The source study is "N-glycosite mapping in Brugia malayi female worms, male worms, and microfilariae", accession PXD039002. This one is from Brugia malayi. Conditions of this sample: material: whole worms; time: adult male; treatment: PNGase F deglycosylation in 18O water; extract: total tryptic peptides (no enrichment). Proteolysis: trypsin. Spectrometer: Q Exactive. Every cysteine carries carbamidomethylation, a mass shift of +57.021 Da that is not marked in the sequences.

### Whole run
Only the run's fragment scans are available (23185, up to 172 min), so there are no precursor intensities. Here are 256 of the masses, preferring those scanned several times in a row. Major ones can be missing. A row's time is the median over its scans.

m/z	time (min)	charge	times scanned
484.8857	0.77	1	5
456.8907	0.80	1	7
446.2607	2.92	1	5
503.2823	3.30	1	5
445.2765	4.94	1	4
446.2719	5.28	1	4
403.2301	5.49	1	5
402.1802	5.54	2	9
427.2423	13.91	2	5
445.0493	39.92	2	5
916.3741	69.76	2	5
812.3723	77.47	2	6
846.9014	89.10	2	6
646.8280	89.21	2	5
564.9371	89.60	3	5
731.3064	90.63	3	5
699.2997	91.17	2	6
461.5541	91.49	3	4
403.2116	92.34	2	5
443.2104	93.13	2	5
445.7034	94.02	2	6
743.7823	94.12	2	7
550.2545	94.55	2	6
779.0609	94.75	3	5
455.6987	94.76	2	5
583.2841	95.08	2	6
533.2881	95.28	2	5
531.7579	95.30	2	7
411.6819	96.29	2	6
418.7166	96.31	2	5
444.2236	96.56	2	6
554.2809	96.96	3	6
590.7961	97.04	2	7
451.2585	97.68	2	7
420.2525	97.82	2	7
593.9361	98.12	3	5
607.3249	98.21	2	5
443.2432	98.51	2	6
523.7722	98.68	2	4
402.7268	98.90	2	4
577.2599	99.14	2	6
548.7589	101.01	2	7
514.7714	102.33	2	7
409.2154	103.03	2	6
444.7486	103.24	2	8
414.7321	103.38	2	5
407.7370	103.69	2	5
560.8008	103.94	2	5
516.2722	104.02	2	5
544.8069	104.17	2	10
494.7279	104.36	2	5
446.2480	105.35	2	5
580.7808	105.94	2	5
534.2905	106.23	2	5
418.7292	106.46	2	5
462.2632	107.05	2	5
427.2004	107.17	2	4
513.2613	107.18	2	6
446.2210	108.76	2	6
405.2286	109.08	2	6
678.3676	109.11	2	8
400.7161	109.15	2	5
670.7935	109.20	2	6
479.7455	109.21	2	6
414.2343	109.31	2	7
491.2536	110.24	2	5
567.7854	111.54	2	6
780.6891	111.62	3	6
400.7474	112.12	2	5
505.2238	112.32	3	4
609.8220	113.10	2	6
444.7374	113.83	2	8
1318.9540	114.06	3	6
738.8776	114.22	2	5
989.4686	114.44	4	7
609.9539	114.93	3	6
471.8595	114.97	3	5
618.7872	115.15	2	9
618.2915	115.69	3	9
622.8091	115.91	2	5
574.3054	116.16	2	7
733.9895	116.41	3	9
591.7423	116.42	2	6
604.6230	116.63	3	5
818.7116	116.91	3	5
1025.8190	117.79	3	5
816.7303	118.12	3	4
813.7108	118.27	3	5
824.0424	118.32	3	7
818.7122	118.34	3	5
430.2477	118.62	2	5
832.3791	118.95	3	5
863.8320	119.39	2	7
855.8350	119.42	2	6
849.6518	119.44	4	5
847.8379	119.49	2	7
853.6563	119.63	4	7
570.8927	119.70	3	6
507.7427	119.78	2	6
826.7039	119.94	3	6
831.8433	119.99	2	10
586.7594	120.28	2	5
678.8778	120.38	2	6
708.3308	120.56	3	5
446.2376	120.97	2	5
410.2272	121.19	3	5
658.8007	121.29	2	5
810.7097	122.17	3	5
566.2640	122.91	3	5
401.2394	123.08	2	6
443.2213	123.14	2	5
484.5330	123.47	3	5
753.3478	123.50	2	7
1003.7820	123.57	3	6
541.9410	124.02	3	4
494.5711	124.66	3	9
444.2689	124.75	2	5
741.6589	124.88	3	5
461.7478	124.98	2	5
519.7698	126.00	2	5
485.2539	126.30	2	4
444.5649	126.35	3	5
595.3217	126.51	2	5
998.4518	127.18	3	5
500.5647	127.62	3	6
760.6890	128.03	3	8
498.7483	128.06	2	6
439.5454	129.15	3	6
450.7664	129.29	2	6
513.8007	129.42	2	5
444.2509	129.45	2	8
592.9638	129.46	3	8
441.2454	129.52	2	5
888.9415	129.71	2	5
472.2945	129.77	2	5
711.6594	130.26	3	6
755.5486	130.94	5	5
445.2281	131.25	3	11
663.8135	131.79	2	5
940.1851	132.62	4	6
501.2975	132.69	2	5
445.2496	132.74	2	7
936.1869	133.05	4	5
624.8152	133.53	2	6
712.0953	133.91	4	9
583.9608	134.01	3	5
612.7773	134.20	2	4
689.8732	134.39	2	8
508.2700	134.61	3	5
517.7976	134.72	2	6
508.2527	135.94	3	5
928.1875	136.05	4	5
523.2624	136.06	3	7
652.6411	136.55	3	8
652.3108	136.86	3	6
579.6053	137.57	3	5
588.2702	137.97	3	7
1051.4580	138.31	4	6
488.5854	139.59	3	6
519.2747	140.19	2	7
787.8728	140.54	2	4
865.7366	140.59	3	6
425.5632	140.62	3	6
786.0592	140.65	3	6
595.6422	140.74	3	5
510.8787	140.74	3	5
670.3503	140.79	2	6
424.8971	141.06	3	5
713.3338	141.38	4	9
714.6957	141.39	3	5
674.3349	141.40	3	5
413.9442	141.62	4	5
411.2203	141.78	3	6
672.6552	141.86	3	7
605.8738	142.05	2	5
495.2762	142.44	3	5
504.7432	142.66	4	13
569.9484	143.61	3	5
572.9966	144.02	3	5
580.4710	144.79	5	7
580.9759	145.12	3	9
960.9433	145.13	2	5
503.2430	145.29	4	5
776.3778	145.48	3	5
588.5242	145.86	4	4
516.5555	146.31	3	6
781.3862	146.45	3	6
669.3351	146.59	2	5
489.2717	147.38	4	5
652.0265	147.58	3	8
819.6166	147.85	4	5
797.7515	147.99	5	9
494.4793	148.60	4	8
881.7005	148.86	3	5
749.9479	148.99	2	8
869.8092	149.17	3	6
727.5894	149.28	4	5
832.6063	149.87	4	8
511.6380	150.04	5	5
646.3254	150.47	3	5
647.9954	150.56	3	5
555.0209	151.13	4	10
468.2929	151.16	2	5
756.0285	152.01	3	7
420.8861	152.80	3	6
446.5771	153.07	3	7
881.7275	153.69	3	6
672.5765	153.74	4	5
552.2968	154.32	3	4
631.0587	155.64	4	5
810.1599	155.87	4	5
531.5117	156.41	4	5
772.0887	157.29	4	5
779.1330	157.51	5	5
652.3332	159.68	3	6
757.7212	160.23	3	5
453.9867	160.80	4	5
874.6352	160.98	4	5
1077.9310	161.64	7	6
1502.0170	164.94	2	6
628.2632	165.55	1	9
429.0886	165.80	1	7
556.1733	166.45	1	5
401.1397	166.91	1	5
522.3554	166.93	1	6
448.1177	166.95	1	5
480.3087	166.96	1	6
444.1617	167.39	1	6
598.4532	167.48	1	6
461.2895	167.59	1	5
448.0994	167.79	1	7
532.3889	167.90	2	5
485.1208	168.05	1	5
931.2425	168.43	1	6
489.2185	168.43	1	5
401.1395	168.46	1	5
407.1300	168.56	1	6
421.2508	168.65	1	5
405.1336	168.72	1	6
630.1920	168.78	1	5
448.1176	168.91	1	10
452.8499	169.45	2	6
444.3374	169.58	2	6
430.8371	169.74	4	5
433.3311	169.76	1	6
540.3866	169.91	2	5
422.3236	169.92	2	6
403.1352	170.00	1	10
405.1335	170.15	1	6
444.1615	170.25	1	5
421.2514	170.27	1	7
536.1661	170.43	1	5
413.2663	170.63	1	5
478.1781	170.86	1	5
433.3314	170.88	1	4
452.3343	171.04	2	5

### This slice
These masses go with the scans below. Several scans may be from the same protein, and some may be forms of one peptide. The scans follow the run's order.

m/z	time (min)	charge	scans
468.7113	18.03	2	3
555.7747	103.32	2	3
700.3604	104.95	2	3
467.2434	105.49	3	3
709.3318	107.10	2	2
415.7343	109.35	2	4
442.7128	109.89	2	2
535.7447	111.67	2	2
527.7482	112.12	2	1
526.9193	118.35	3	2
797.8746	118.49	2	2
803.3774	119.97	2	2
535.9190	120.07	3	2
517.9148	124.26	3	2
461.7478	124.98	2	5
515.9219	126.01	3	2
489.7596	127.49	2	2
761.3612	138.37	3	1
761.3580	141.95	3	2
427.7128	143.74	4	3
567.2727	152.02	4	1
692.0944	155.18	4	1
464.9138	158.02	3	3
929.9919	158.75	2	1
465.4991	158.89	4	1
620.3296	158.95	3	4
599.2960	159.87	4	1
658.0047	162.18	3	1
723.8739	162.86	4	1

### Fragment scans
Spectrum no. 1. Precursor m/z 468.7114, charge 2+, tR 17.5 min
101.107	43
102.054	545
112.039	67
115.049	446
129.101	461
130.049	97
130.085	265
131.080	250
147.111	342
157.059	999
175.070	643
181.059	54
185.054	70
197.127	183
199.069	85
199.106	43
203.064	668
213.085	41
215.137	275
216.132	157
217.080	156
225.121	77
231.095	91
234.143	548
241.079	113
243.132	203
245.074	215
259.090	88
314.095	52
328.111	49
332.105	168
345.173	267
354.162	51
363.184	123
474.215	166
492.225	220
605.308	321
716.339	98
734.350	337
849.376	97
Suggested sequence: SDELEESK (99%)
Protein: BMA-UNC-54 (bma-unc-54.2, A0A0K0JD94)
Marked peaks: 101.107 (immonium K), 102.054 (immonium E), 129.101 (y1-18), 130.085 (y1-17), 147.111 (y1), 175.070 (a2), 185.054 (b2-18), 199.069 (internal-ES-18), 203.064 (b2), 215.137 (internal-EL-28), 216.132 (y2-18), 217.080 (internal-ES), 225.121 (internal-EL-18), 231.095 (internal-EE-28), 234.143 (y2), 241.079 (internal-EE-18), 243.132 (internal-EL), 245.074 (internal-DE), 259.090 (internal-EE), 314.095 (b3-18), 332.105 (b3), 345.173 (y3-18), 363.184 (y3), 474.215 (y4-18), 492.225 (y4), 605.308 (y5), 716.339 (y6-18), 734.350 (y6), 849.376 (y7)

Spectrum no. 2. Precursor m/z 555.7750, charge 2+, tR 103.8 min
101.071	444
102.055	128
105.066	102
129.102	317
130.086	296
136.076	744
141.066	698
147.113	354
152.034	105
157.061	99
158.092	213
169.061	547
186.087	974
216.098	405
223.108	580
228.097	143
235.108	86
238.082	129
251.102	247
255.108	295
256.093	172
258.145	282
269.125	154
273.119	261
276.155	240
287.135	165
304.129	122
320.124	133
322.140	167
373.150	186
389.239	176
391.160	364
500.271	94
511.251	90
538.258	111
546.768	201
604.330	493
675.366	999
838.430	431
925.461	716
Suggested sequence: ANSYASQLEK (99%)
Protein: BMA-UNC-54 (bma-unc-54.2, A0A0K0JD94)
Marked peaks: 101.071 (immonium Q), 102.055 (immonium E), 129.102 (y1-18), 130.086 (y1-17), 136.076 (immonium Y), 147.113 (y1), 158.092 (a2), 169.061 (b2-17), 186.087 (b2), 216.098 (internal-SQ), 223.108 (internal-SY-28), 235.108 (internal-YA), 251.102 (internal-SY), 255.108 (b3-18), 256.093 (b3-17), 258.145 (y2-18), 269.125 (internal-ASQ-18), 273.119 (b3), 276.155 (y2), 287.135 (internal-ASQ), 304.129 (internal-SYA-18), 322.140 (internal-SYA), 389.239 (y3), 500.271 (y4-17), 511.251 (y9-18^2), 546.768 (precursor-18^2), 604.330 (y5), 675.366 (y6), 838.430 (y7), 925.461 (y8)

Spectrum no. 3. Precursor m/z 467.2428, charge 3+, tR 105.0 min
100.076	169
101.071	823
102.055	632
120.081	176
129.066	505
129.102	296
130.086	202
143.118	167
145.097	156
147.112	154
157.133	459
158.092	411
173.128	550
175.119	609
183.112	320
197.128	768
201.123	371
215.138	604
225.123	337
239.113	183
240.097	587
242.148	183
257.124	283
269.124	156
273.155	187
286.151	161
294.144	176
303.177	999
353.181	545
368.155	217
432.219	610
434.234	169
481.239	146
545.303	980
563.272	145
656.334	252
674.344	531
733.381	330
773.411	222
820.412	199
Suggested sequence: ELQQQVEIEQR (99%)
Protein: BMA-UNC-54 (bma-unc-54.2, A0A0K0JD94)
Marked peaks: 101.071 (immonium Q), 102.055 (a1), 158.092 (y1-17), 175.119 (y1), 215.138 (a2), 225.123 (b2-18), 242.148 (internal-LQ), 257.124 (internal-QQ), 273.155 (y4^2), 286.151 (y2-17), 303.177 (y2), 353.181 (b3-18), 432.219 (y3), 481.239 (b4-18), 545.303 (y4), 656.334 (y5-18), 674.344 (y5), 773.411 (y6)

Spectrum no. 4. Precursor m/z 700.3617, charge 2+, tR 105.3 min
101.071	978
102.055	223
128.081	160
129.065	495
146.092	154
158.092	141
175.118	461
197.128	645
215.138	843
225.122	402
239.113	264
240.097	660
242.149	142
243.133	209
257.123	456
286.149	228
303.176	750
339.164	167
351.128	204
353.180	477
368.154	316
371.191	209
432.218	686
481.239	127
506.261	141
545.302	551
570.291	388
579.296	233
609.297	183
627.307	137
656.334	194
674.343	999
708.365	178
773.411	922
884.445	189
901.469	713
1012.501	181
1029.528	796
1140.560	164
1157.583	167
Same neutral mass as scan 3, in a different charge state and at about the same time. The peaks in common include scan 3's y1, y2, y3, y4, y5 and y6.
Suggested sequence: ELQQQVEIEQR (99%)
Protein: BMA-UNC-54 (bma-unc-54.2, A0A0K0JD94)
Marked peaks: 101.071 (immonium Q), 102.055 (a1), 158.092 (y1-17), 175.118 (y1), 215.138 (a2), 225.122 (b2-18), 242.149 (internal-LQ), 243.133 (b2), 257.123 (internal-QQ), 286.149 (y2-17), 303.176 (y2), 353.180 (b3-18), 371.191 (b3), 432.218 (y3), 481.239 (b4-18), 506.261 (y8-18^2), 545.302 (y4), 570.291 (y9-18^2), 579.296 (y9^2), 609.297 (b5-18), 627.307 (b5), 656.334 (y5-18), 674.343 (y5), 708.365 (b6-18), 773.411 (y6), 884.445 (y7-17), 901.469 (y7), 1012.501 (y8-17), 1029.528 (y8), 1140.560 (y9-17), 1157.583 (y9)

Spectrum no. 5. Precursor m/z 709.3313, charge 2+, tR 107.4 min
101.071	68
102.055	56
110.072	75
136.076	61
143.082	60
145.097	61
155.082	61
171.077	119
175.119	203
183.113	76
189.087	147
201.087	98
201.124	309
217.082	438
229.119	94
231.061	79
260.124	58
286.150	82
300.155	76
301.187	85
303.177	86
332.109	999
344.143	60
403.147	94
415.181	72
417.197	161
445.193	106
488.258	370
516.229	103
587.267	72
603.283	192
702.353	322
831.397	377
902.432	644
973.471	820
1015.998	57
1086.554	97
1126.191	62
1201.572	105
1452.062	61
Suggested sequence: TDDIAAEVDNAQR (99%)
Protein: BMA-UNC-54 (bma-unc-54.2, A0A0K0JD94)
Marked peaks: 101.071 (immonium Q), 102.055 (immonium E), 143.082 (internal-AA), 175.119 (y1), 189.087 (a2), 201.087 (internal-AE), 201.124 (internal-DI-28), 217.082 (b2), 229.119 (internal-DI), 231.061 (internal-DD), 286.150 (y2-17), 300.155 (internal-DIA), 303.177 (y2), 332.109 (b3), 344.143 (internal-DDI), 415.181 (internal-DDIA), 417.197 (a4), 445.193 (b4), 488.258 (y4), 516.229 (b5), 587.267 (b6), 603.283 (y5), 702.353 (y6), 831.397 (y7), 902.432 (y8), 973.471 (y9), 1086.554 (y10), 1201.572 (y11)

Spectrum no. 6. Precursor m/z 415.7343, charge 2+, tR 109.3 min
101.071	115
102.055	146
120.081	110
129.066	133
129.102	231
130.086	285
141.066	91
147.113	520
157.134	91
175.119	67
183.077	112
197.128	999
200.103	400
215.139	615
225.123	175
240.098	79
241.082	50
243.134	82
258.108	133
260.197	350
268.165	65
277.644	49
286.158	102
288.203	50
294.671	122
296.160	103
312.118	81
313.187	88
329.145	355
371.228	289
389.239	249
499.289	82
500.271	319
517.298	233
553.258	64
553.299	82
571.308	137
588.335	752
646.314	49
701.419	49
Suggested sequence: ELAQEIK (99%)
Protein: BMA-UNC-54 (bma-unc-54.2, A0A0K0JD94)
Marked peaks: 101.071 (immonium Q), 102.055 (a1), 129.102 (y1-18), 130.086 (y1-17), 147.113 (y1), 200.103 (internal-AQ), 215.139 (a2), 225.123 (b2-18), 240.098 (internal-QE-18), 243.134 (b2), 258.108 (internal-QE), 260.197 (y2), 286.158 (y5-17^2), 294.671 (y5^2), 296.160 (b3-18), 313.187 (internal-LAQ), 329.145 (internal-AQE), 371.228 (y3-18), 389.239 (y3), 499.289 (y4-18), 500.271 (y4-17), 517.298 (y4), 553.258 (b5-18), 571.308 (y5-17), 588.335 (y5), 701.419 (y6)

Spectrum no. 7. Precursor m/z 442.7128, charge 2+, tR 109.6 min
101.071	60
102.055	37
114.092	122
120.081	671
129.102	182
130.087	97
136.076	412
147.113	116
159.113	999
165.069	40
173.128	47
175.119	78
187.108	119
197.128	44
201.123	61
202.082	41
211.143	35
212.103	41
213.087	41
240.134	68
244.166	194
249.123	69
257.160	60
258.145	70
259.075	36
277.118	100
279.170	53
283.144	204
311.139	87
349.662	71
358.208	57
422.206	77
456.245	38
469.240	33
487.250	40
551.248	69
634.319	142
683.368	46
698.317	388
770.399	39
Suggested sequence: SVFEM[+15.9949]QK (99%)
Protein: BMA-UNC-54 (bma-unc-54.2, A0A0K0JD94)
Marked peaks: 101.071 (immonium Q), 102.055 (immonium E), 120.081 (immonium F), 129.102 (y1-18), 130.087 (y1-17), 147.113 (y1), 159.113 (a2), 187.108 (b2), 249.123 (internal-FE-28), 257.160 (y2-18), 258.145 (y2-17), 277.118 (internal-FE), 349.662 (y5^2), 358.208 (y3-64), 422.206 (y3), 487.250 (y4-64), 551.248 (y4), 634.319 (y5-64), 698.317 (y5)

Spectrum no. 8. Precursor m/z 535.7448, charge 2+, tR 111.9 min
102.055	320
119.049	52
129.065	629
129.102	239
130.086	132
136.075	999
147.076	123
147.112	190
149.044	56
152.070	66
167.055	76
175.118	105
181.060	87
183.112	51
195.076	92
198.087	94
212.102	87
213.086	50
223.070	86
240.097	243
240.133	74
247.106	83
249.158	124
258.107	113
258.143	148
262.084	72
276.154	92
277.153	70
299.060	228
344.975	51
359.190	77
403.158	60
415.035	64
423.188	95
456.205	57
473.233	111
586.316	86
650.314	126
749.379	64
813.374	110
Suggested sequence: EQYLNM[+15.9949]EK (99%)
Protein: BMA-UNC-54 (bma-unc-54.2, A0A0K0JD94)
Marked peaks: 102.055 (a1), 129.102 (y1-18), 130.086 (y1-17), 136.075 (immonium Y), 147.112 (y1), 240.097 (b2-18), 249.158 (internal-YL-28), 258.107 (b2), 258.143 (y2-18), 262.084 (internal-NM[+15.9949]), 276.154 (y2), 277.153 (internal-YL), 359.190 (y3-64), 403.158 (b3-18), 423.188 (y3), 473.233 (y4-64), 586.316 (y5-64), 650.314 (y5), 749.379 (y6-64), 813.374 (y6)

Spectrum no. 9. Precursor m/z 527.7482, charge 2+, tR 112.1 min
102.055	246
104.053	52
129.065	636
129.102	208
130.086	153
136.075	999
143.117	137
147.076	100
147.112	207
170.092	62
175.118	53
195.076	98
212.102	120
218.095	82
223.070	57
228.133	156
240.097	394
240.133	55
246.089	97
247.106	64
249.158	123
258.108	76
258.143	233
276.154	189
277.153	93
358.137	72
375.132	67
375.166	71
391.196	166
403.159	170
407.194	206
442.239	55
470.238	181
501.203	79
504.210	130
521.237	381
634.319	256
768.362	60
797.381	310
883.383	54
Compared with scan 8, the neutral mass is about 15.99 Da lighter. Recurring here: that scan's b2, y1 and y2. Shifted by that mass: that scan's y3 to 407.194, y5 to 634.319, y6 to 797.381.
Suggested sequence: EQYLNMEK (99%)
Protein: BMA-UNC-54 (bma-unc-54.2, A0A0K0JD94)
Marked peaks: 102.055 (a1), 104.053 (immonium M), 129.102 (y1-18), 130.086 (y1-17), 136.075 (immonium Y), 147.112 (y1), 218.095 (internal-NM-28), 228.133 (internal-LN), 240.097 (b2-18), 246.089 (internal-NM), 249.158 (internal-YL-28), 258.108 (b2), 258.143 (y2-18), 276.154 (y2), 277.153 (internal-YL), 375.132 (internal-NME), 391.196 (internal-YLN), 403.159 (b3-18), 407.194 (y3), 504.210 (y4-17), 521.237 (y4), 634.319 (y5), 797.381 (y6)

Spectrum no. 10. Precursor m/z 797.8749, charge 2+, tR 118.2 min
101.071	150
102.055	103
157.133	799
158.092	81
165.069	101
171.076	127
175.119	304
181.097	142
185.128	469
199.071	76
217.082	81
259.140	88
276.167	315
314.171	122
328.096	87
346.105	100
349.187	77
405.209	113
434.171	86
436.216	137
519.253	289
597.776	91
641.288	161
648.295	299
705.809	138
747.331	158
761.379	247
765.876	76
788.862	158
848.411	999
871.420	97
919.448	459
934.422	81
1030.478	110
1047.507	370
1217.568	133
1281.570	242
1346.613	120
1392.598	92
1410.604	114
Suggested sequence: AIESM[+15.9949]QASLENETR (99%)
Protein: BMA-UNC-54 (bma-unc-54.2, A0A0K0JD94)
Marked peaks: 101.071 (immonium Q), 102.055 (immonium E), 157.133 (a2), 158.092 (y1-17), 175.119 (y1), 185.128 (b2), 199.071 (internal-ES-18), 217.082 (internal-ES), 259.140 (y2-17), 276.167 (y2), 314.171 (b3), 405.209 (y3), 434.171 (internal-SM[+15.9949]QA), 519.253 (y4), 597.776 (y10^2), 641.288 (y11^2), 648.295 (y5), 705.809 (y12^2), 747.331 (b7), 761.379 (y6), 765.876 (precursor-64^2), 788.862 (precursor-18^2), 848.411 (y7), 919.448 (y8), 1030.478 (y9-17), 1047.507 (y9), 1217.568 (y11-64), 1281.570 (y11), 1346.613 (y12-64), 1392.598 (y12-18), 1410.604 (y12)

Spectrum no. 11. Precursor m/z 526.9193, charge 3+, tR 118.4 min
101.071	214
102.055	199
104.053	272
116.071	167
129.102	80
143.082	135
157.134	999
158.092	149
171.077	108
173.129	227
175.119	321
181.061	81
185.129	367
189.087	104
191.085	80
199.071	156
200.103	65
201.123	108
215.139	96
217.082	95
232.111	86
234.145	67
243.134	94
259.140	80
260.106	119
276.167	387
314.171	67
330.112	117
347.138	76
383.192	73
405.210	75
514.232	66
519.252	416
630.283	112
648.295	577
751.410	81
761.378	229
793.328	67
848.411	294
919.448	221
Compared with scan 10, the neutral mass is about 16.00 Da lighter. Shared peaks include that scan's y1, y2, y3, y4, y5, y6, y7 and y8.
Suggested sequence: AIESMQASLENETR (99%)
Protein: BMA-UNC-54 (bma-unc-54.2, A0A0K0JD94)
Marked peaks: 101.071 (immonium Q), 102.055 (immonium E), 104.053 (immonium M), 157.134 (a2), 158.092 (y1-17), 173.129 (internal-SL-28), 175.119 (y1), 185.129 (b2), 189.087 (internal-ES-28), 199.071 (internal-ES-18), 200.103 (internal-QA), 201.123 (internal-SL), 215.139 (internal-IE-28), 217.082 (internal-ES), 232.111 (internal-MQ-28), 243.134 (internal-IE), 259.140 (y2-17), 260.106 (internal-MQ), 276.167 (y2), 314.171 (b3), 347.138 (internal-SMQ), 383.192 (b4-18), 405.210 (y3), 514.232 (b5-18), 519.252 (y4), 630.283 (y5-18), 648.295 (y5), 761.378 (y6), 848.411 (y7), 919.448 (y8)

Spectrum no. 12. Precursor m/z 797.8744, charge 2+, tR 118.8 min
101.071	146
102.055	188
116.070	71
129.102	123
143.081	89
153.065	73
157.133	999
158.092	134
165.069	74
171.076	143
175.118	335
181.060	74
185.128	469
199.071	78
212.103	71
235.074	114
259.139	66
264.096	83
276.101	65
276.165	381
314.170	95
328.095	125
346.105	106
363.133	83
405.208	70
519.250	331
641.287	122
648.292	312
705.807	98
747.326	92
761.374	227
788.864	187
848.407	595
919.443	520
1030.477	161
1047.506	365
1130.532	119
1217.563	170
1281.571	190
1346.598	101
Same precursor as scan 10. The peaks in common include that scan's y5, y6, y7, y8, y9, y11, y11^2 and y12^2.
Suggested sequence: AIESM[+15.9949]QASLENETR (99%)
Protein: BMA-UNC-54 (bma-unc-54.2, A0A0K0JD94)
Marked peaks: 101.071 (immonium Q), 102.055 (immonium E), 157.133 (a2), 158.092 (y1-17), 175.118 (y1), 185.128 (b2), 235.074 (internal-SM[+15.9949]), 259.139 (y2-17), 276.101 (internal-M[+15.9949]Q), 276.165 (y2), 314.170 (b3), 363.133 (internal-SM[+15.9949]Q), 405.208 (y3), 519.250 (y4), 641.287 (y11^2), 648.292 (y5), 705.807 (y12^2), 747.326 (b7), 761.374 (y6), 788.864 (precursor-18^2), 848.407 (y7), 919.443 (y8), 1030.477 (y9-17), 1047.506 (y9), 1130.532 (y10-64), 1217.563 (y11-64), 1281.571 (y11)

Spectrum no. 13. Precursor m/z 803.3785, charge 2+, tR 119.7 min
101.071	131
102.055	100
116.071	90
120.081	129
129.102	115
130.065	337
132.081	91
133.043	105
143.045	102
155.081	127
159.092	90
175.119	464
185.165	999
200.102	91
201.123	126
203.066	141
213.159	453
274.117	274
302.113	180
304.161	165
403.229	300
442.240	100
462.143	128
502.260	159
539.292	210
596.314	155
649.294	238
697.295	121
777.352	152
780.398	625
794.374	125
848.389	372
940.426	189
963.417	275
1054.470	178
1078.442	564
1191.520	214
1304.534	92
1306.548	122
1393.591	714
Suggested sequence: LVSDLDDAQMDVER (99%)
Protein: BMA-UNC-54 (bma-unc-54.2, A0A0K0JD94)
Marked peaks: 101.071 (immonium Q), 102.055 (immonium E), 175.119 (y1), 185.165 (a2), 200.102 (internal-AQ), 203.066 (internal-SD), 213.159 (b2), 304.161 (y2), 403.229 (y3), 649.294 (y5), 697.295 (y12^2), 777.352 (y6), 794.374 (precursor-18^2), 848.389 (y7), 940.426 (b9-17), 963.417 (y8), 1078.442 (y9), 1191.520 (y10), 1306.548 (y11), 1393.591 (y12)

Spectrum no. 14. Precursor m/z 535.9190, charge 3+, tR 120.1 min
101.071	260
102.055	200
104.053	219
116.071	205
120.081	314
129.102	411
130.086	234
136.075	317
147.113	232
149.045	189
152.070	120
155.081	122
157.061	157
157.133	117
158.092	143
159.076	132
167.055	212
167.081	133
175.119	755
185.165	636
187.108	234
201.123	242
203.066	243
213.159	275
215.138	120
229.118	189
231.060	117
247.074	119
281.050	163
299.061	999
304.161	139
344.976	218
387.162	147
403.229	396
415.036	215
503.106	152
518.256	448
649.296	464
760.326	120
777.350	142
Same neutral mass as scan 13, in a different charge state and at about the same time. Recurring here: that scan's b2, y1, y2, y3, y5 and y6.
Suggested sequence: LVSDLDDAQMDVER (99%)
Protein: BMA-UNC-54 (bma-unc-54.2, A0A0K0JD94)
Marked peaks: 101.071 (immonium Q), 102.055 (immonium E), 104.053 (immonium M), 158.092 (y1-17), 175.119 (y1), 185.165 (a2), 213.159 (b2), 304.161 (y2), 403.229 (y3), 518.256 (y4), 649.296 (y5), 760.326 (y6-17), 777.350 (y6)

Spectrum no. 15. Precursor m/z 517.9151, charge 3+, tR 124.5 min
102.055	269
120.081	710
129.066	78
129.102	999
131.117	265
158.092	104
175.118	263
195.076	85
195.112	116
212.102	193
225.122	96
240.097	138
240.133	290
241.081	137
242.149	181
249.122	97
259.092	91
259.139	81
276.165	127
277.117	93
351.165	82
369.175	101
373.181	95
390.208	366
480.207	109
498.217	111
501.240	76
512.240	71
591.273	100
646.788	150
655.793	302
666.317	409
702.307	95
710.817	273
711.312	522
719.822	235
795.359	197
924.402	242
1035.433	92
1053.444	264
Suggested sequence: IQEKEEEFENTR (99%)
Protein: BMA-UNC-54 (bma-unc-54.2, A0A0K0JD94)
Marked peaks: 102.055 (immonium E), 120.081 (immonium F), 158.092 (y1-17), 175.118 (y1), 225.122 (b2-17), 241.081 (internal-EE-18), 242.149 (b2), 249.122 (internal-EF-28), 259.092 (internal-EE), 259.139 (y2-17), 276.165 (y2), 277.117 (internal-EF), 373.181 (y3-17), 390.208 (y3), 501.240 (y4-18), 512.240 (precursor-17^3), 591.273 (y9^2), 646.788 (y10-18^2), 655.793 (y10^2), 666.317 (y5), 710.817 (y11-18^2), 711.312 (y11-17^2), 719.822 (y11^2), 795.359 (y6), 924.402 (y7), 1035.433 (y8-18), 1053.444 (y8)

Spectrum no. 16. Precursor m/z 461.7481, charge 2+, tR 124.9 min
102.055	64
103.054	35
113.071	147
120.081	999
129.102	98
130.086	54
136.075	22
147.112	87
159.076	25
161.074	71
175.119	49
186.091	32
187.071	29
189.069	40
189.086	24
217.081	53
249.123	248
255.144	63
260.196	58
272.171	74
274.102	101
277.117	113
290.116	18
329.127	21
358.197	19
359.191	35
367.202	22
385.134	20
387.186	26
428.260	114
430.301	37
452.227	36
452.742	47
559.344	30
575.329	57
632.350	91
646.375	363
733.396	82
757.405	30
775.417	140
Suggested sequence: FESEGLLK (99%)
Protein: BMA-UNC-54 (bma-unc-54.2, A0A0K0JD94)
Marked peaks: 102.055 (immonium E), 120.081 (immonium F), 129.102 (y1-18), 130.086 (y1-17), 147.112 (y1), 159.076 (internal-EG-28), 187.071 (internal-EG), 189.086 (internal-ES-28), 217.081 (internal-ES), 249.123 (a2), 260.196 (y2), 274.102 (internal-SEG), 277.117 (b2), 387.186 (internal-SEGL), 430.301 (y4), 452.742 (precursor-18^2), 559.344 (y5), 646.375 (y6), 757.405 (y7-18), 775.417 (y7)

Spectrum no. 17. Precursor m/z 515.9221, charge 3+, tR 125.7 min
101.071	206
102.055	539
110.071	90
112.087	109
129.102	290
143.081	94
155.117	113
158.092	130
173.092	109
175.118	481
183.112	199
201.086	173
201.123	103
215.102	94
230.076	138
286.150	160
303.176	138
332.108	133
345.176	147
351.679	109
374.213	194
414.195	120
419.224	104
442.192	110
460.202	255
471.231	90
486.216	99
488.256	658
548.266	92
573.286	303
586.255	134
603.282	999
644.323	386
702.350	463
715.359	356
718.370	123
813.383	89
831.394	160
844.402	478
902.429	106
Against scan 5, the neutral mass is about 128.10 Da heavier. Shared peaks include that scan's y1, y2, y4, y5, y6, y7 and y8. Moved by the same mass: that scan's b2 to 345.176 (b3 here), b3 to 460.202 (b4 here), b4 to 573.286 (b5 here), b5 to 644.323 (b6 here), b6 to 715.359 (b7 here).
Suggested sequence: KTDDIAAEVDNAQR (99%)
Protein: BMA-UNC-54 (bma-unc-54.2, A0A0K0JD94)
Marked peaks: 101.071 (immonium Q), 102.055 (immonium E), 112.087 (immonium R-17), 143.081 (internal-AA), 158.092 (y1-17), 173.092 (b3^2), 175.118 (y1), 201.086 (internal-AE), 215.102 (internal-VD), 230.076 (internal-DN), 286.150 (y2-17), 303.176 (y2), 332.108 (internal-TDD), 345.176 (b3), 351.679 (y6^2), 374.213 (y3), 414.195 (b8-17^2), 442.192 (b4-18), 460.202 (b4), 471.231 (y4-17), 488.256 (y4), 573.286 (b5), 586.255 (y5-17), 603.282 (y5), 644.323 (b6), 702.350 (y6), 715.359 (b7), 813.383 (y7-18), 831.394 (y7), 844.402 (b8), 902.429 (y8)

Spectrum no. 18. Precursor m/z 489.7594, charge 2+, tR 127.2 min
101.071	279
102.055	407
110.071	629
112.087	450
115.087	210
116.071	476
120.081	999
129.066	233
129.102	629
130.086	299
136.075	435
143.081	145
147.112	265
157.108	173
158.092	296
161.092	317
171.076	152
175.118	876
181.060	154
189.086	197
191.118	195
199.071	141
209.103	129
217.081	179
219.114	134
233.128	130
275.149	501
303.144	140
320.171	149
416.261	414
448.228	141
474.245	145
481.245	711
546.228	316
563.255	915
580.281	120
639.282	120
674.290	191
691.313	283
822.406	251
Suggested sequence: RYQDQIR (99%)
Protein: BMA-UNC-54 (bma-unc-54.2, A0A0K0JD94)
Marked peaks: 101.071 (immonium Q), 112.087 (immonium R-17), 136.075 (immonium Y), 157.108 (y1-18), 158.092 (y1-17), 175.118 (y1), 303.144 (b2-17), 320.171 (b2), 416.261 (y3), 448.228 (b3), 481.245 (precursor-17^2), 546.228 (b4-17), 563.255 (b4), 674.290 (b5-17), 691.313 (b5), 822.406 (y6)

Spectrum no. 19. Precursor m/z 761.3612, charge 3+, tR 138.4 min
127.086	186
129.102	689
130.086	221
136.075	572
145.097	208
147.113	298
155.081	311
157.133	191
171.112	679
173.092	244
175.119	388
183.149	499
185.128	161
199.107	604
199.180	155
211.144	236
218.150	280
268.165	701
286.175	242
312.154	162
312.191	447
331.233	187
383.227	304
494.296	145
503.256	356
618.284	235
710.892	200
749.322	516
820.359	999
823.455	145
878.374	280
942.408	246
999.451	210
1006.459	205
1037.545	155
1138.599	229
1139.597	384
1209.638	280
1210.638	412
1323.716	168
Suggested sequence: ATLLQSEKEEM[+15.9949]SVAMDQAER (99%)
Protein: BMA-UNC-54 (bma-unc-54.2, A0A0K0JD94)
Marked peaks: 145.097 (a2), 155.081 (b2-18), 173.092 (b2), 175.119 (y1), 268.165 (b3-18), 286.175 (b3), 503.256 (y4), 618.284 (y5), 749.322 (y6), 820.359 (y7), 878.374 (y15^2), 942.408 (y16^2), 1006.459 (y9)
Probably co-isolated: TPIATDVDLTYLAK [z=2] - 147.113 (y1), 199.107 (b2), 218.150 (y2), 312.191 (b3), 331.233 (y3), 383.227 (b4), 494.296 (y4), 823.455 (y7), 1037.545 (y9), 1138.599 (y10), 1209.638 (y11)

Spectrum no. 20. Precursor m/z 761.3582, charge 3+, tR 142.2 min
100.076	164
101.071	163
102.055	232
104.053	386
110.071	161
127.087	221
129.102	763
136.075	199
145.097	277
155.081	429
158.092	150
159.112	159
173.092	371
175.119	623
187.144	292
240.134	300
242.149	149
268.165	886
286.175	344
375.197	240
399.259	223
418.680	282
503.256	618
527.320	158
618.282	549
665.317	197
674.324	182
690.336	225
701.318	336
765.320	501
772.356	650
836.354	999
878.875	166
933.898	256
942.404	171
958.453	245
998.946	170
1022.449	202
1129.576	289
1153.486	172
The same precursor as scan 19, but 4 min later. A modification may sit on another residue here, which would move the fragments between the two sites. Recurring here: that scan's b2, b3, y1, y4, y5 and y16^2.
Suggested sequence: ATLLQSEKEEMSVAM[+15.9949]DQAER (99%)
Protein: BMA-UNC-54 (bma-unc-54.2, A0A0K0JD94)
Marked peaks: 101.071 (immonium Q), 102.055 (immonium E), 104.053 (immonium M), 145.097 (a2), 155.081 (b2-18), 158.092 (y1-17), 173.092 (b2), 175.119 (y1), 242.149 (internal-LQ), 268.165 (b3-18), 286.175 (b3), 375.197 (y3), 399.259 (b4), 418.680 (y7^2), 503.256 (y4), 527.320 (b5), 618.282 (y5), 665.317 (b12-18^2), 674.324 (b12^2), 701.318 (y6-64), 765.320 (y6), 772.356 (y7-64), 836.354 (y7), 933.898 (y16-17^2), 942.404 (y16^2), 958.453 (y9-64), 998.946 (y17^2), 1022.449 (y9), 1129.576 (b10), 1153.486 (y10)

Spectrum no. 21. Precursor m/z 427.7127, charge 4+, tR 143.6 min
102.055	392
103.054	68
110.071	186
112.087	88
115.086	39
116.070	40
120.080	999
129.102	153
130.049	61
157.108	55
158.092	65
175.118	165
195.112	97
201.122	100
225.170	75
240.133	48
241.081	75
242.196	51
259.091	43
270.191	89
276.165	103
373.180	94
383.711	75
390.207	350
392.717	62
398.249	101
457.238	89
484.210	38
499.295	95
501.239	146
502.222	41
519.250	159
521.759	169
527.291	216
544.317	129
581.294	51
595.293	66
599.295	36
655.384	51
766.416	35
Relative to scan 15, this peptide measures about 156.10 Da heavier. The peaks in common include scan 15's y1, y2 and y3. Moved by the same mass: that scan's b2 to 398.249 (b3 here).
Suggested sequence: RIQEKEEEFENTR (99%)
Protein: BMA-UNC-54 (bma-unc-54.2, A0A0K0JD94)
Marked peaks: 102.055 (immonium E), 112.087 (immonium R-17), 120.080 (immonium F), 157.108 (y1-18), 158.092 (y1-17), 175.118 (y1), 241.081 (internal-EE-18), 242.196 (a2), 259.091 (internal-EE), 270.191 (b2), 276.165 (y2), 373.180 (y3-17), 383.711 (b6-18^2), 390.207 (y3), 392.717 (b6^2), 398.249 (b3), 457.238 (b7^2), 499.295 (a4), 501.239 (y4-18), 502.222 (y4-17), 519.250 (y4), 521.759 (b8^2), 527.291 (b4), 595.293 (b9^2), 655.384 (b5), 766.416 (b6-18)

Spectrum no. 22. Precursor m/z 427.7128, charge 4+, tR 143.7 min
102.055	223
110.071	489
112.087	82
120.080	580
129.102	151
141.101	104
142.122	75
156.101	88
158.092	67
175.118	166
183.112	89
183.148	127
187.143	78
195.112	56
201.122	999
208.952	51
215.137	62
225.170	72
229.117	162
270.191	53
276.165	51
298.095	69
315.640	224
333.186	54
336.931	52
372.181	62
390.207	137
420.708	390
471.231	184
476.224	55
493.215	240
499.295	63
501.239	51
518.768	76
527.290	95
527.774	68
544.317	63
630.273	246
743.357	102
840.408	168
The same precursor as scan 21 and at about the same time. Recurring here: scan 21's b2, b4, y1, y2 and y3.
Suggested sequence: RIQEKEEEFENTR (90%)
Protein: BMA-UNC-54 (bma-unc-54.2, A0A0K0JD94)
Marked peaks: 102.055 (immonium E), 112.087 (immonium R-17), 120.080 (immonium F), 158.092 (y1-17), 175.118 (y1), 270.191 (b2), 276.165 (y2), 390.207 (y3), 499.295 (a4), 501.239 (y4-18), 527.290 (b4)

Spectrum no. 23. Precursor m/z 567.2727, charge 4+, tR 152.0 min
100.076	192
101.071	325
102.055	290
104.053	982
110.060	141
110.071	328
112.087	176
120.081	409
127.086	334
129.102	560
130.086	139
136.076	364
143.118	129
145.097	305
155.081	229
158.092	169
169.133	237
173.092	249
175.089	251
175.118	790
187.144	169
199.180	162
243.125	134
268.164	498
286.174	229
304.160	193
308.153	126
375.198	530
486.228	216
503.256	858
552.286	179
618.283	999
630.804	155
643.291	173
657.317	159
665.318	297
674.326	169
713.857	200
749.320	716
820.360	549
Against scan 20, this peptide measures about 15.99 Da lighter. Recurring here: scan 20's b2, b3, b12^2, y1, y3, y4 and y5. Shifted by that mass: scan 20's y6 to 749.320, y7 to 820.360.
Suggested sequence: ATLLQSEKEEMSVAMDQAER (99%)
Protein: BMA-UNC-54 (bma-unc-54.2, A0A0K0JD94)
Marked peaks: 101.071 (immonium Q), 102.055 (immonium E), 104.053 (immonium M), 112.087 (immonium R-17), 145.097 (a2), 155.081 (b2-18), 158.092 (y1-17), 173.092 (b2), 175.118 (y1), 243.125 (y4-18^2), 268.164 (b3-18), 286.174 (b3), 304.160 (y2), 375.198 (y3), 486.228 (y4-17), 503.256 (y4), 618.283 (y5), 630.804 (b11^2), 665.318 (b12-18^2), 674.326 (b12^2), 749.320 (y6), 820.360 (y7)

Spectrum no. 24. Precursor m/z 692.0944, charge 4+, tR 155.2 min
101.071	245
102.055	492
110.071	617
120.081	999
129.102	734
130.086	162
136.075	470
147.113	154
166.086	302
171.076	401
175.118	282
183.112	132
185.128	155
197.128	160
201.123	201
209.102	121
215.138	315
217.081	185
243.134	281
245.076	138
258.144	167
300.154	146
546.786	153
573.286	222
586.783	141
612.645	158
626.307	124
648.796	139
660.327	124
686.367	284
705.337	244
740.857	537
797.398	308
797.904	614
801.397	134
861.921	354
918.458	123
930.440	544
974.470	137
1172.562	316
Suggested sequence: KLESDIN[+0.9840]ELEIALDHANQANAEAQK (90%)
Protein: BMA-UNC-54 (bma-unc-54.2, A0A0K0JD94)
Marked peaks: 101.071 (immonium Q), 102.055 (immonium E), 110.071 (immonium H), 129.102 (y1-18), 130.086 (y1-17), 147.113 (y1), 185.128 (internal-IA), 209.102 (internal-HA), 215.138 (internal-LE-28), 217.081 (internal-ES), 243.134 (internal-LE), 245.076 (internal-N[+0.9840]E), 258.144 (y2-17), 300.154 (internal-ALD), 573.286 (b5), 586.783 (b10^2), 612.645 (y17^3), 648.796 (y12^2), 660.327 (y6), 686.367 (b6), 705.337 (y13^2), 740.857 (y14^2), 797.398 (y15^2), 801.397 (b7), 861.921 (y16^2), 918.458 (y17^2), 930.440 (b8), 974.470 (y18-17^2), 1172.562 (b10)

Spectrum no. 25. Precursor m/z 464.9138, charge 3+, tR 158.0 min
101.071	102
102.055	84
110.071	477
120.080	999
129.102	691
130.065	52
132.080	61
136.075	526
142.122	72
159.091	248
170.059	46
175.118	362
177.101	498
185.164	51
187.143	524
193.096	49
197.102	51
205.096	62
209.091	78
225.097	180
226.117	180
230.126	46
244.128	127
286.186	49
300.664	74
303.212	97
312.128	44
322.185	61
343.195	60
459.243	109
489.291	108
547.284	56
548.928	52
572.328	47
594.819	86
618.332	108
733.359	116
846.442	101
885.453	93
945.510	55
Suggested sequence: GFDKVIDEWKR (99%)
Protein: BMA-UNC-54 (bma-unc-54.2, A0A0K0JD94)
Marked peaks: 102.055 (immonium E), 120.080 (immonium F), 159.091 (immonium W), 175.118 (y1), 177.101 (a2), 205.096 (b2), 244.128 (internal-DK), 286.186 (y2-17), 300.664 (y4-18^2), 303.212 (y2), 343.195 (internal-DKV), 489.291 (y3), 547.284 (b5), 594.819 (y9^2), 618.332 (y4), 733.359 (y5), 846.442 (y6), 945.510 (y7)

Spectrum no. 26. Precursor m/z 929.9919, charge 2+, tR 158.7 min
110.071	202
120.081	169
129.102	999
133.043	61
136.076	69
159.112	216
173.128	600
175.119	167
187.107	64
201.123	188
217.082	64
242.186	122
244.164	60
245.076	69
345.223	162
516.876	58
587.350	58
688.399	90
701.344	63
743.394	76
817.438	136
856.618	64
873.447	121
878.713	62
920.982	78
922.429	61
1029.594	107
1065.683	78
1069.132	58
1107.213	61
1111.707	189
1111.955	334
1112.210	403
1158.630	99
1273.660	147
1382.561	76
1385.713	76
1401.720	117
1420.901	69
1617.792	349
Suggested sequence: LKSEQDEVLETIEGLR (99%)
Protein: BMA-UNC-54 (bma-unc-54.2, A0A0K0JD94)
Marked peaks: 175.119 (y1), 242.186 (b2), 345.223 (y3), 587.350 (y5), 688.399 (y6), 701.344 (b6), 817.438 (y7), 873.447 (y15^2), 920.982 (precursor-18^2), 1029.594 (y9), 1158.630 (y10), 1273.660 (y11), 1385.713 (b12), 1401.720 (y12), 1617.792 (y14)

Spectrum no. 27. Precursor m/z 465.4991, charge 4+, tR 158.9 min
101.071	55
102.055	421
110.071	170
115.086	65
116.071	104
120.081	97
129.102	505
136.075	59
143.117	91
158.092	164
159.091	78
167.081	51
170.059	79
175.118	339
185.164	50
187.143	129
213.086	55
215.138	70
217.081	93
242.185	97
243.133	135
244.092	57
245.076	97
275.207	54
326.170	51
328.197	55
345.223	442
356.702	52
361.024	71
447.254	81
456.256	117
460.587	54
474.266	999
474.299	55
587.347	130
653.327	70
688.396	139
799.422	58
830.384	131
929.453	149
The same neutral mass as scan 26, in a different charge state and at about the same time. Shared peaks include that scan's b2, y1, y3, y5 and y6.
Suggested sequence: LKSEQDEVLETIEGLR (98%)
Protein: BMA-UNC-54 (bma-unc-54.2, A0A0K0JD94)
Marked peaks: 101.071 (immonium Q), 102.055 (immonium E), 158.092 (y1-17), 175.118 (y1), 187.143 (internal-TI-28), 215.138 (internal-TI), 217.081 (internal-SE), 242.185 (b2), 243.133 (internal-LE), 244.092 (internal-QD), 245.076 (internal-DE), 328.197 (y3-17), 345.223 (y3), 456.256 (y4-18), 474.266 (y4), 587.347 (y5), 688.396 (y6), 799.422 (y7-18), 830.384 (b7), 929.453 (b8)

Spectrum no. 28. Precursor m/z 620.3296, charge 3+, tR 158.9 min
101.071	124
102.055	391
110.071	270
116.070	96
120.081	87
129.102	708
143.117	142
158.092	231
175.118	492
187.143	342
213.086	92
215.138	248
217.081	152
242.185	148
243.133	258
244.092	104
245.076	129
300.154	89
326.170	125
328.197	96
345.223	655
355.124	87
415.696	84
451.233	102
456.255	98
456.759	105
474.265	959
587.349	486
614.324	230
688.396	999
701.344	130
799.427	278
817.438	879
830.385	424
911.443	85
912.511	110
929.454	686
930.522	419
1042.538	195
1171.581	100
The same neutral mass as scan 27, in a different charge state and at about the same time. Recurring here: that scan's b2, b7, b8, y1, y3, y4, y5 and y6.
Suggested sequence: LKSEQDEVLETIEGLR (98%)
Protein: BMA-UNC-54 (bma-unc-54.2, A0A0K0JD94)
Marked peaks: 101.071 (immonium Q), 102.055 (immonium E), 158.092 (y1-17), 175.118 (y1), 187.143 (internal-TI-28), 215.138 (internal-TI), 217.081 (internal-SE), 242.185 (b2), 243.133 (internal-LE), 244.092 (internal-QD), 245.076 (internal-DE), 300.154 (internal-IEG), 328.197 (y3-17), 345.223 (y3), 415.696 (b7^2), 456.255 (y4-18), 456.759 (y8-18^2), 474.265 (y4), 587.349 (y5), 614.324 (precursor-18^3), 688.396 (y6), 701.344 (b6), 799.427 (y7-18), 817.438 (y7), 830.385 (b7), 911.443 (b8-18), 912.511 (y8-18), 929.454 (b8), 930.522 (y8), 1042.538 (b9), 1171.581 (b10)

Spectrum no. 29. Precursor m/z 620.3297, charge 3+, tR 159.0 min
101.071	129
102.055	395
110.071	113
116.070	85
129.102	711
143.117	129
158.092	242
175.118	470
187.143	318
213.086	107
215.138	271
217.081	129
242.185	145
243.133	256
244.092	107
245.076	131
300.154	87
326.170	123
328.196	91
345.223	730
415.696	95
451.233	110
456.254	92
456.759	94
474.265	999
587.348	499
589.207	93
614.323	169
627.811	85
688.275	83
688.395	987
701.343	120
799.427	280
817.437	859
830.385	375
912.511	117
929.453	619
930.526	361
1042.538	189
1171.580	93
Same neutral mass as scan 27, in a different charge state and at about the same time. Recurring here: that scan's b2, b7, b8, y1, y3, y4, y5 and y6.
Suggested sequence: LKSEQDEVLETIEGLR (98%)
Protein: BMA-UNC-54 (bma-unc-54.2, A0A0K0JD94)
Marked peaks: 101.071 (immonium Q), 102.055 (immonium E), 158.092 (y1-17), 175.118 (y1), 187.143 (internal-TI-28), 215.138 (internal-TI), 217.081 (internal-SE), 242.185 (b2), 243.133 (internal-LE), 244.092 (internal-QD), 245.076 (internal-DE), 300.154 (internal-IEG), 328.196 (y3-17), 345.223 (y3), 415.696 (b7^2), 456.254 (y4-18), 456.759 (y8-18^2), 474.265 (y4), 587.348 (y5), 614.323 (precursor-18^3), 627.811 (b11-18^2), 688.395 (y6), 701.343 (b6), 799.427 (y7-18), 817.437 (y7), 830.385 (b7), 912.511 (y8-18), 929.453 (b8), 930.526 (y8), 1042.538 (b9), 1171.580 (b10)

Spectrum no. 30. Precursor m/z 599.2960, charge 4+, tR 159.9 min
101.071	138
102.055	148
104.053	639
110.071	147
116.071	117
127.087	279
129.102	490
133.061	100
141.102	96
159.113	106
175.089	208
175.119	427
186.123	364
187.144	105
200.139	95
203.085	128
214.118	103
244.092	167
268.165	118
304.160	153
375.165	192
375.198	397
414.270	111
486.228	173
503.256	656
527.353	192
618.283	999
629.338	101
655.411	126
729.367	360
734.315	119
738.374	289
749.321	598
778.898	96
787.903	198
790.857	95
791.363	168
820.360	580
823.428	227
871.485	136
Against scan 23, the neutral mass is about 128.09 Da heavier. Shared peaks include that scan's y1, y2, y3, y4, y5, y6 and y7. Shifted by that mass, divided by the ion's charge: scan 23's b3 to 414.270 (b4 here), b12^2 to 738.374 (b13^2 here).
Suggested sequence: KATLLQSEKEEMSVAMDQAER (99%)
Protein: BMA-UNC-54 (bma-unc-54.2, A0A0K0JD94)
Marked peaks: 101.071 (immonium Q), 102.055 (immonium E), 104.053 (immonium M), 175.089 (internal-AM-28), 175.119 (y1), 200.139 (b2), 203.085 (internal-AM), 244.092 (internal-DQ), 304.160 (y2), 375.165 (y6^2), 375.198 (y3), 414.270 (b4), 486.228 (y4-17), 503.256 (y4), 527.353 (b5), 618.283 (y5), 629.338 (b11^2), 655.411 (b6), 729.367 (b13-18^2), 738.374 (b13^2), 749.321 (y6), 778.898 (b14-18^2), 787.903 (b14^2), 820.360 (y7), 823.428 (b15^2), 871.485 (b8)

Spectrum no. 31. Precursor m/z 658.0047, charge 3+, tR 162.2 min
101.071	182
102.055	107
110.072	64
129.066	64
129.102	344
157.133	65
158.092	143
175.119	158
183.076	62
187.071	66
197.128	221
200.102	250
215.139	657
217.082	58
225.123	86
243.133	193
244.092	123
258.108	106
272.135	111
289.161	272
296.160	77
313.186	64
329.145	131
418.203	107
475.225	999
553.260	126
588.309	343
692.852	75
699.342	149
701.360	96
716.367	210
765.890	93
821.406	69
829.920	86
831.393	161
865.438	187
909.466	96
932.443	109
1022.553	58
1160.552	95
Suggested sequence: ELAQEIKDLTDQLGEGGR (99%)
Protein: BMA-UNC-54 (bma-unc-54.2, A0A0K0JD94)
Marked peaks: 101.071 (immonium Q), 102.055 (a1), 158.092 (y1-17), 175.119 (y1), 187.071 (internal-GE), 200.102 (internal-AQ), 215.139 (a2), 217.082 (internal-TD), 225.123 (b2-18), 243.133 (b2), 244.092 (internal-DQ), 258.108 (internal-QE), 272.135 (y3-17), 289.161 (y3), 296.160 (b3-18), 313.186 (internal-LAQ), 329.145 (internal-AQE), 418.203 (y4), 475.225 (y5), 553.260 (b5-18), 588.309 (y6), 692.852 (b12^2), 699.342 (y7-17), 716.367 (y7), 765.890 (y14^2), 821.406 (y15-17^2), 829.920 (y15^2), 831.393 (y8), 865.438 (y16^2), 909.466 (b8-18), 932.443 (y9), 1022.553 (b9-18), 1160.552 (y11)

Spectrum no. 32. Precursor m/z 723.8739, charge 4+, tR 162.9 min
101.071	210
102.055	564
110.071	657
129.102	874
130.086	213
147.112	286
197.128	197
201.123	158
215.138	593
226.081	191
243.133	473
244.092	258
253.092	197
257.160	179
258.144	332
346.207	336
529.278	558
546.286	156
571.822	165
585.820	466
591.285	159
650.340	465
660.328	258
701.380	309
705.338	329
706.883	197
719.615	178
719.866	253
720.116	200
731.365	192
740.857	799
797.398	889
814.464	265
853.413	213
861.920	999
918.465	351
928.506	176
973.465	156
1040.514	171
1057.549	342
Against scan 24, this peptide measures about 127.12 Da heavier. The peaks in common include that scan's y1, y6, y13^2, y14^2, y15^2, y16^2 and y17^2. Shifted by that mass, divided by the ion's charge: scan 24's b7 to 928.506 (b8 here), b8 to 1057.549 (b9 here), b10^2 to 650.340 (b11^2 here).
Suggested sequence: KKLESDINELEIALDHANQANAEAQK (99%)
Protein: BMA-UNC-54 (bma-unc-54.2, A0A0K0JD94)
Marked peaks: 101.071 (immonium Q), 102.055 (immonium E), 110.071 (immonium H), 129.102 (b2^2), 130.086 (y1-17), 147.112 (y1), 215.138 (internal-LE-28), 226.081 (internal-NE-18), 243.133 (internal-LE), 244.092 (internal-NE), 253.092 (internal-DH), 257.160 (y2-18), 258.144 (y2-17), 346.207 (y3), 529.278 (b9^2), 546.286 (y5), 585.820 (b10^2), 591.285 (y11^2), 650.340 (b11^2), 660.328 (y6), 701.380 (b6), 705.338 (y13^2), 706.883 (b12^2), 719.615 (precursor-17^4), 719.866 (precursor-17^4+i), 720.116 (precursor-17^4+2i), 731.365 (y7), 740.857 (y14^2), 797.398 (y15^2), 814.464 (b7), 853.413 (y16-17^2), 861.920 (y16^2), 918.465 (y17^2), 928.506 (b8), 973.465 (y9), 1040.514 (b9-17), 1057.549 (b9)

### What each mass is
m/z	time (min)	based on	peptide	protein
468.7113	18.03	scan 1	SDELEESK	bma-unc-54.2
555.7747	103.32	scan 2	ANSYASQLEK	bma-unc-54.2
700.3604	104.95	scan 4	ELQQQVEIEQR	bma-unc-54.2
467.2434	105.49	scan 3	ELQQQVEIEQR	bma-unc-54.2
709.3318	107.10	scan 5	TDDIAAEVDNAQR	bma-unc-54.2
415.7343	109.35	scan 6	ELAQEIK	bma-unc-54.2
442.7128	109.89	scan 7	SVFEM[+15.9949]QK	bma-unc-54.2
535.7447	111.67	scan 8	EQYLNM[+15.9949]EK	bma-unc-54.2
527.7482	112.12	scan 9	EQYLNMEK	bma-unc-54.2
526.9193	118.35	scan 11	AIESMQASLENETR	bma-unc-54.2
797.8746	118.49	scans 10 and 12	AIESM[+15.9949]QASLENETR	bma-unc-54.2
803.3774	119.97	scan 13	LVSDLDDAQMDVER	bma-unc-54.2
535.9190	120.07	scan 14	LVSDLDDAQMDVER	bma-unc-54.2
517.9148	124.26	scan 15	IQEKEEEFENTR	bma-unc-54.2
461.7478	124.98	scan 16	FESEGLLK	bma-unc-54.2
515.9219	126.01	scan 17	KTDDIAAEVDNAQR	bma-unc-54.2
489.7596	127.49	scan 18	RYQDQIR	bma-unc-54.2
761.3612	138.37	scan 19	ATLLQSEKEEM[+15.9949]SVAMDQAER	bma-unc-54.2
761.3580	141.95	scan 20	ATLLQSEKEEMSVAM[+15.9949]DQAER	bma-unc-54.2
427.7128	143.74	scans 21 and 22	RIQEKEEEFENTR	bma-unc-54.2
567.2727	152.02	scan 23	ATLLQSEKEEMSVAMDQAER	bma-unc-54.2
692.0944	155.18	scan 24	KLESDIN[+0.9840]ELEIALDHANQANAEAQK	bma-unc-54.2
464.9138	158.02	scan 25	GFDKVIDEWKR	bma-unc-54.2
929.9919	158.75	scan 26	LKSEQDEVLETIEGLR	bma-unc-54.2
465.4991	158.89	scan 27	LKSEQDEVLETIEGLR	bma-unc-54.2
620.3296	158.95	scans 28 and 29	LKSEQDEVLETIEGLR	bma-unc-54.2
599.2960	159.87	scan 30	KATLLQSEKEEMSVAMDQAER	bma-unc-54.2
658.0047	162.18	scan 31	ELAQEIKDLTDQLGEGGR	bma-unc-54.2
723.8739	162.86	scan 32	KKLESDINELEIALDHANQANAEAQK	bma-unc-54.2

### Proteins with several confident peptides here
- Scans 1, 2, 3, 4, 5, 6, 7, 8, 9, 10, 11, 12, 13, 14, 15, 16, 17, 18, 19, 20, 21, 22, 23, 24, 25, 26, 27, 28, 29, 30, 31 and 32: 21 peptides of BMA-UNC-54 (bma-unc-54.2, A0A0K0JD94). These scans cover residues 1382-1397, 1428-1451, 1455-1479, 1491-1506, 1511-1535, 1582-1594, 1600-1613, 1623-1648, 1652-1669 and 1676-1704 of its 1957 residues.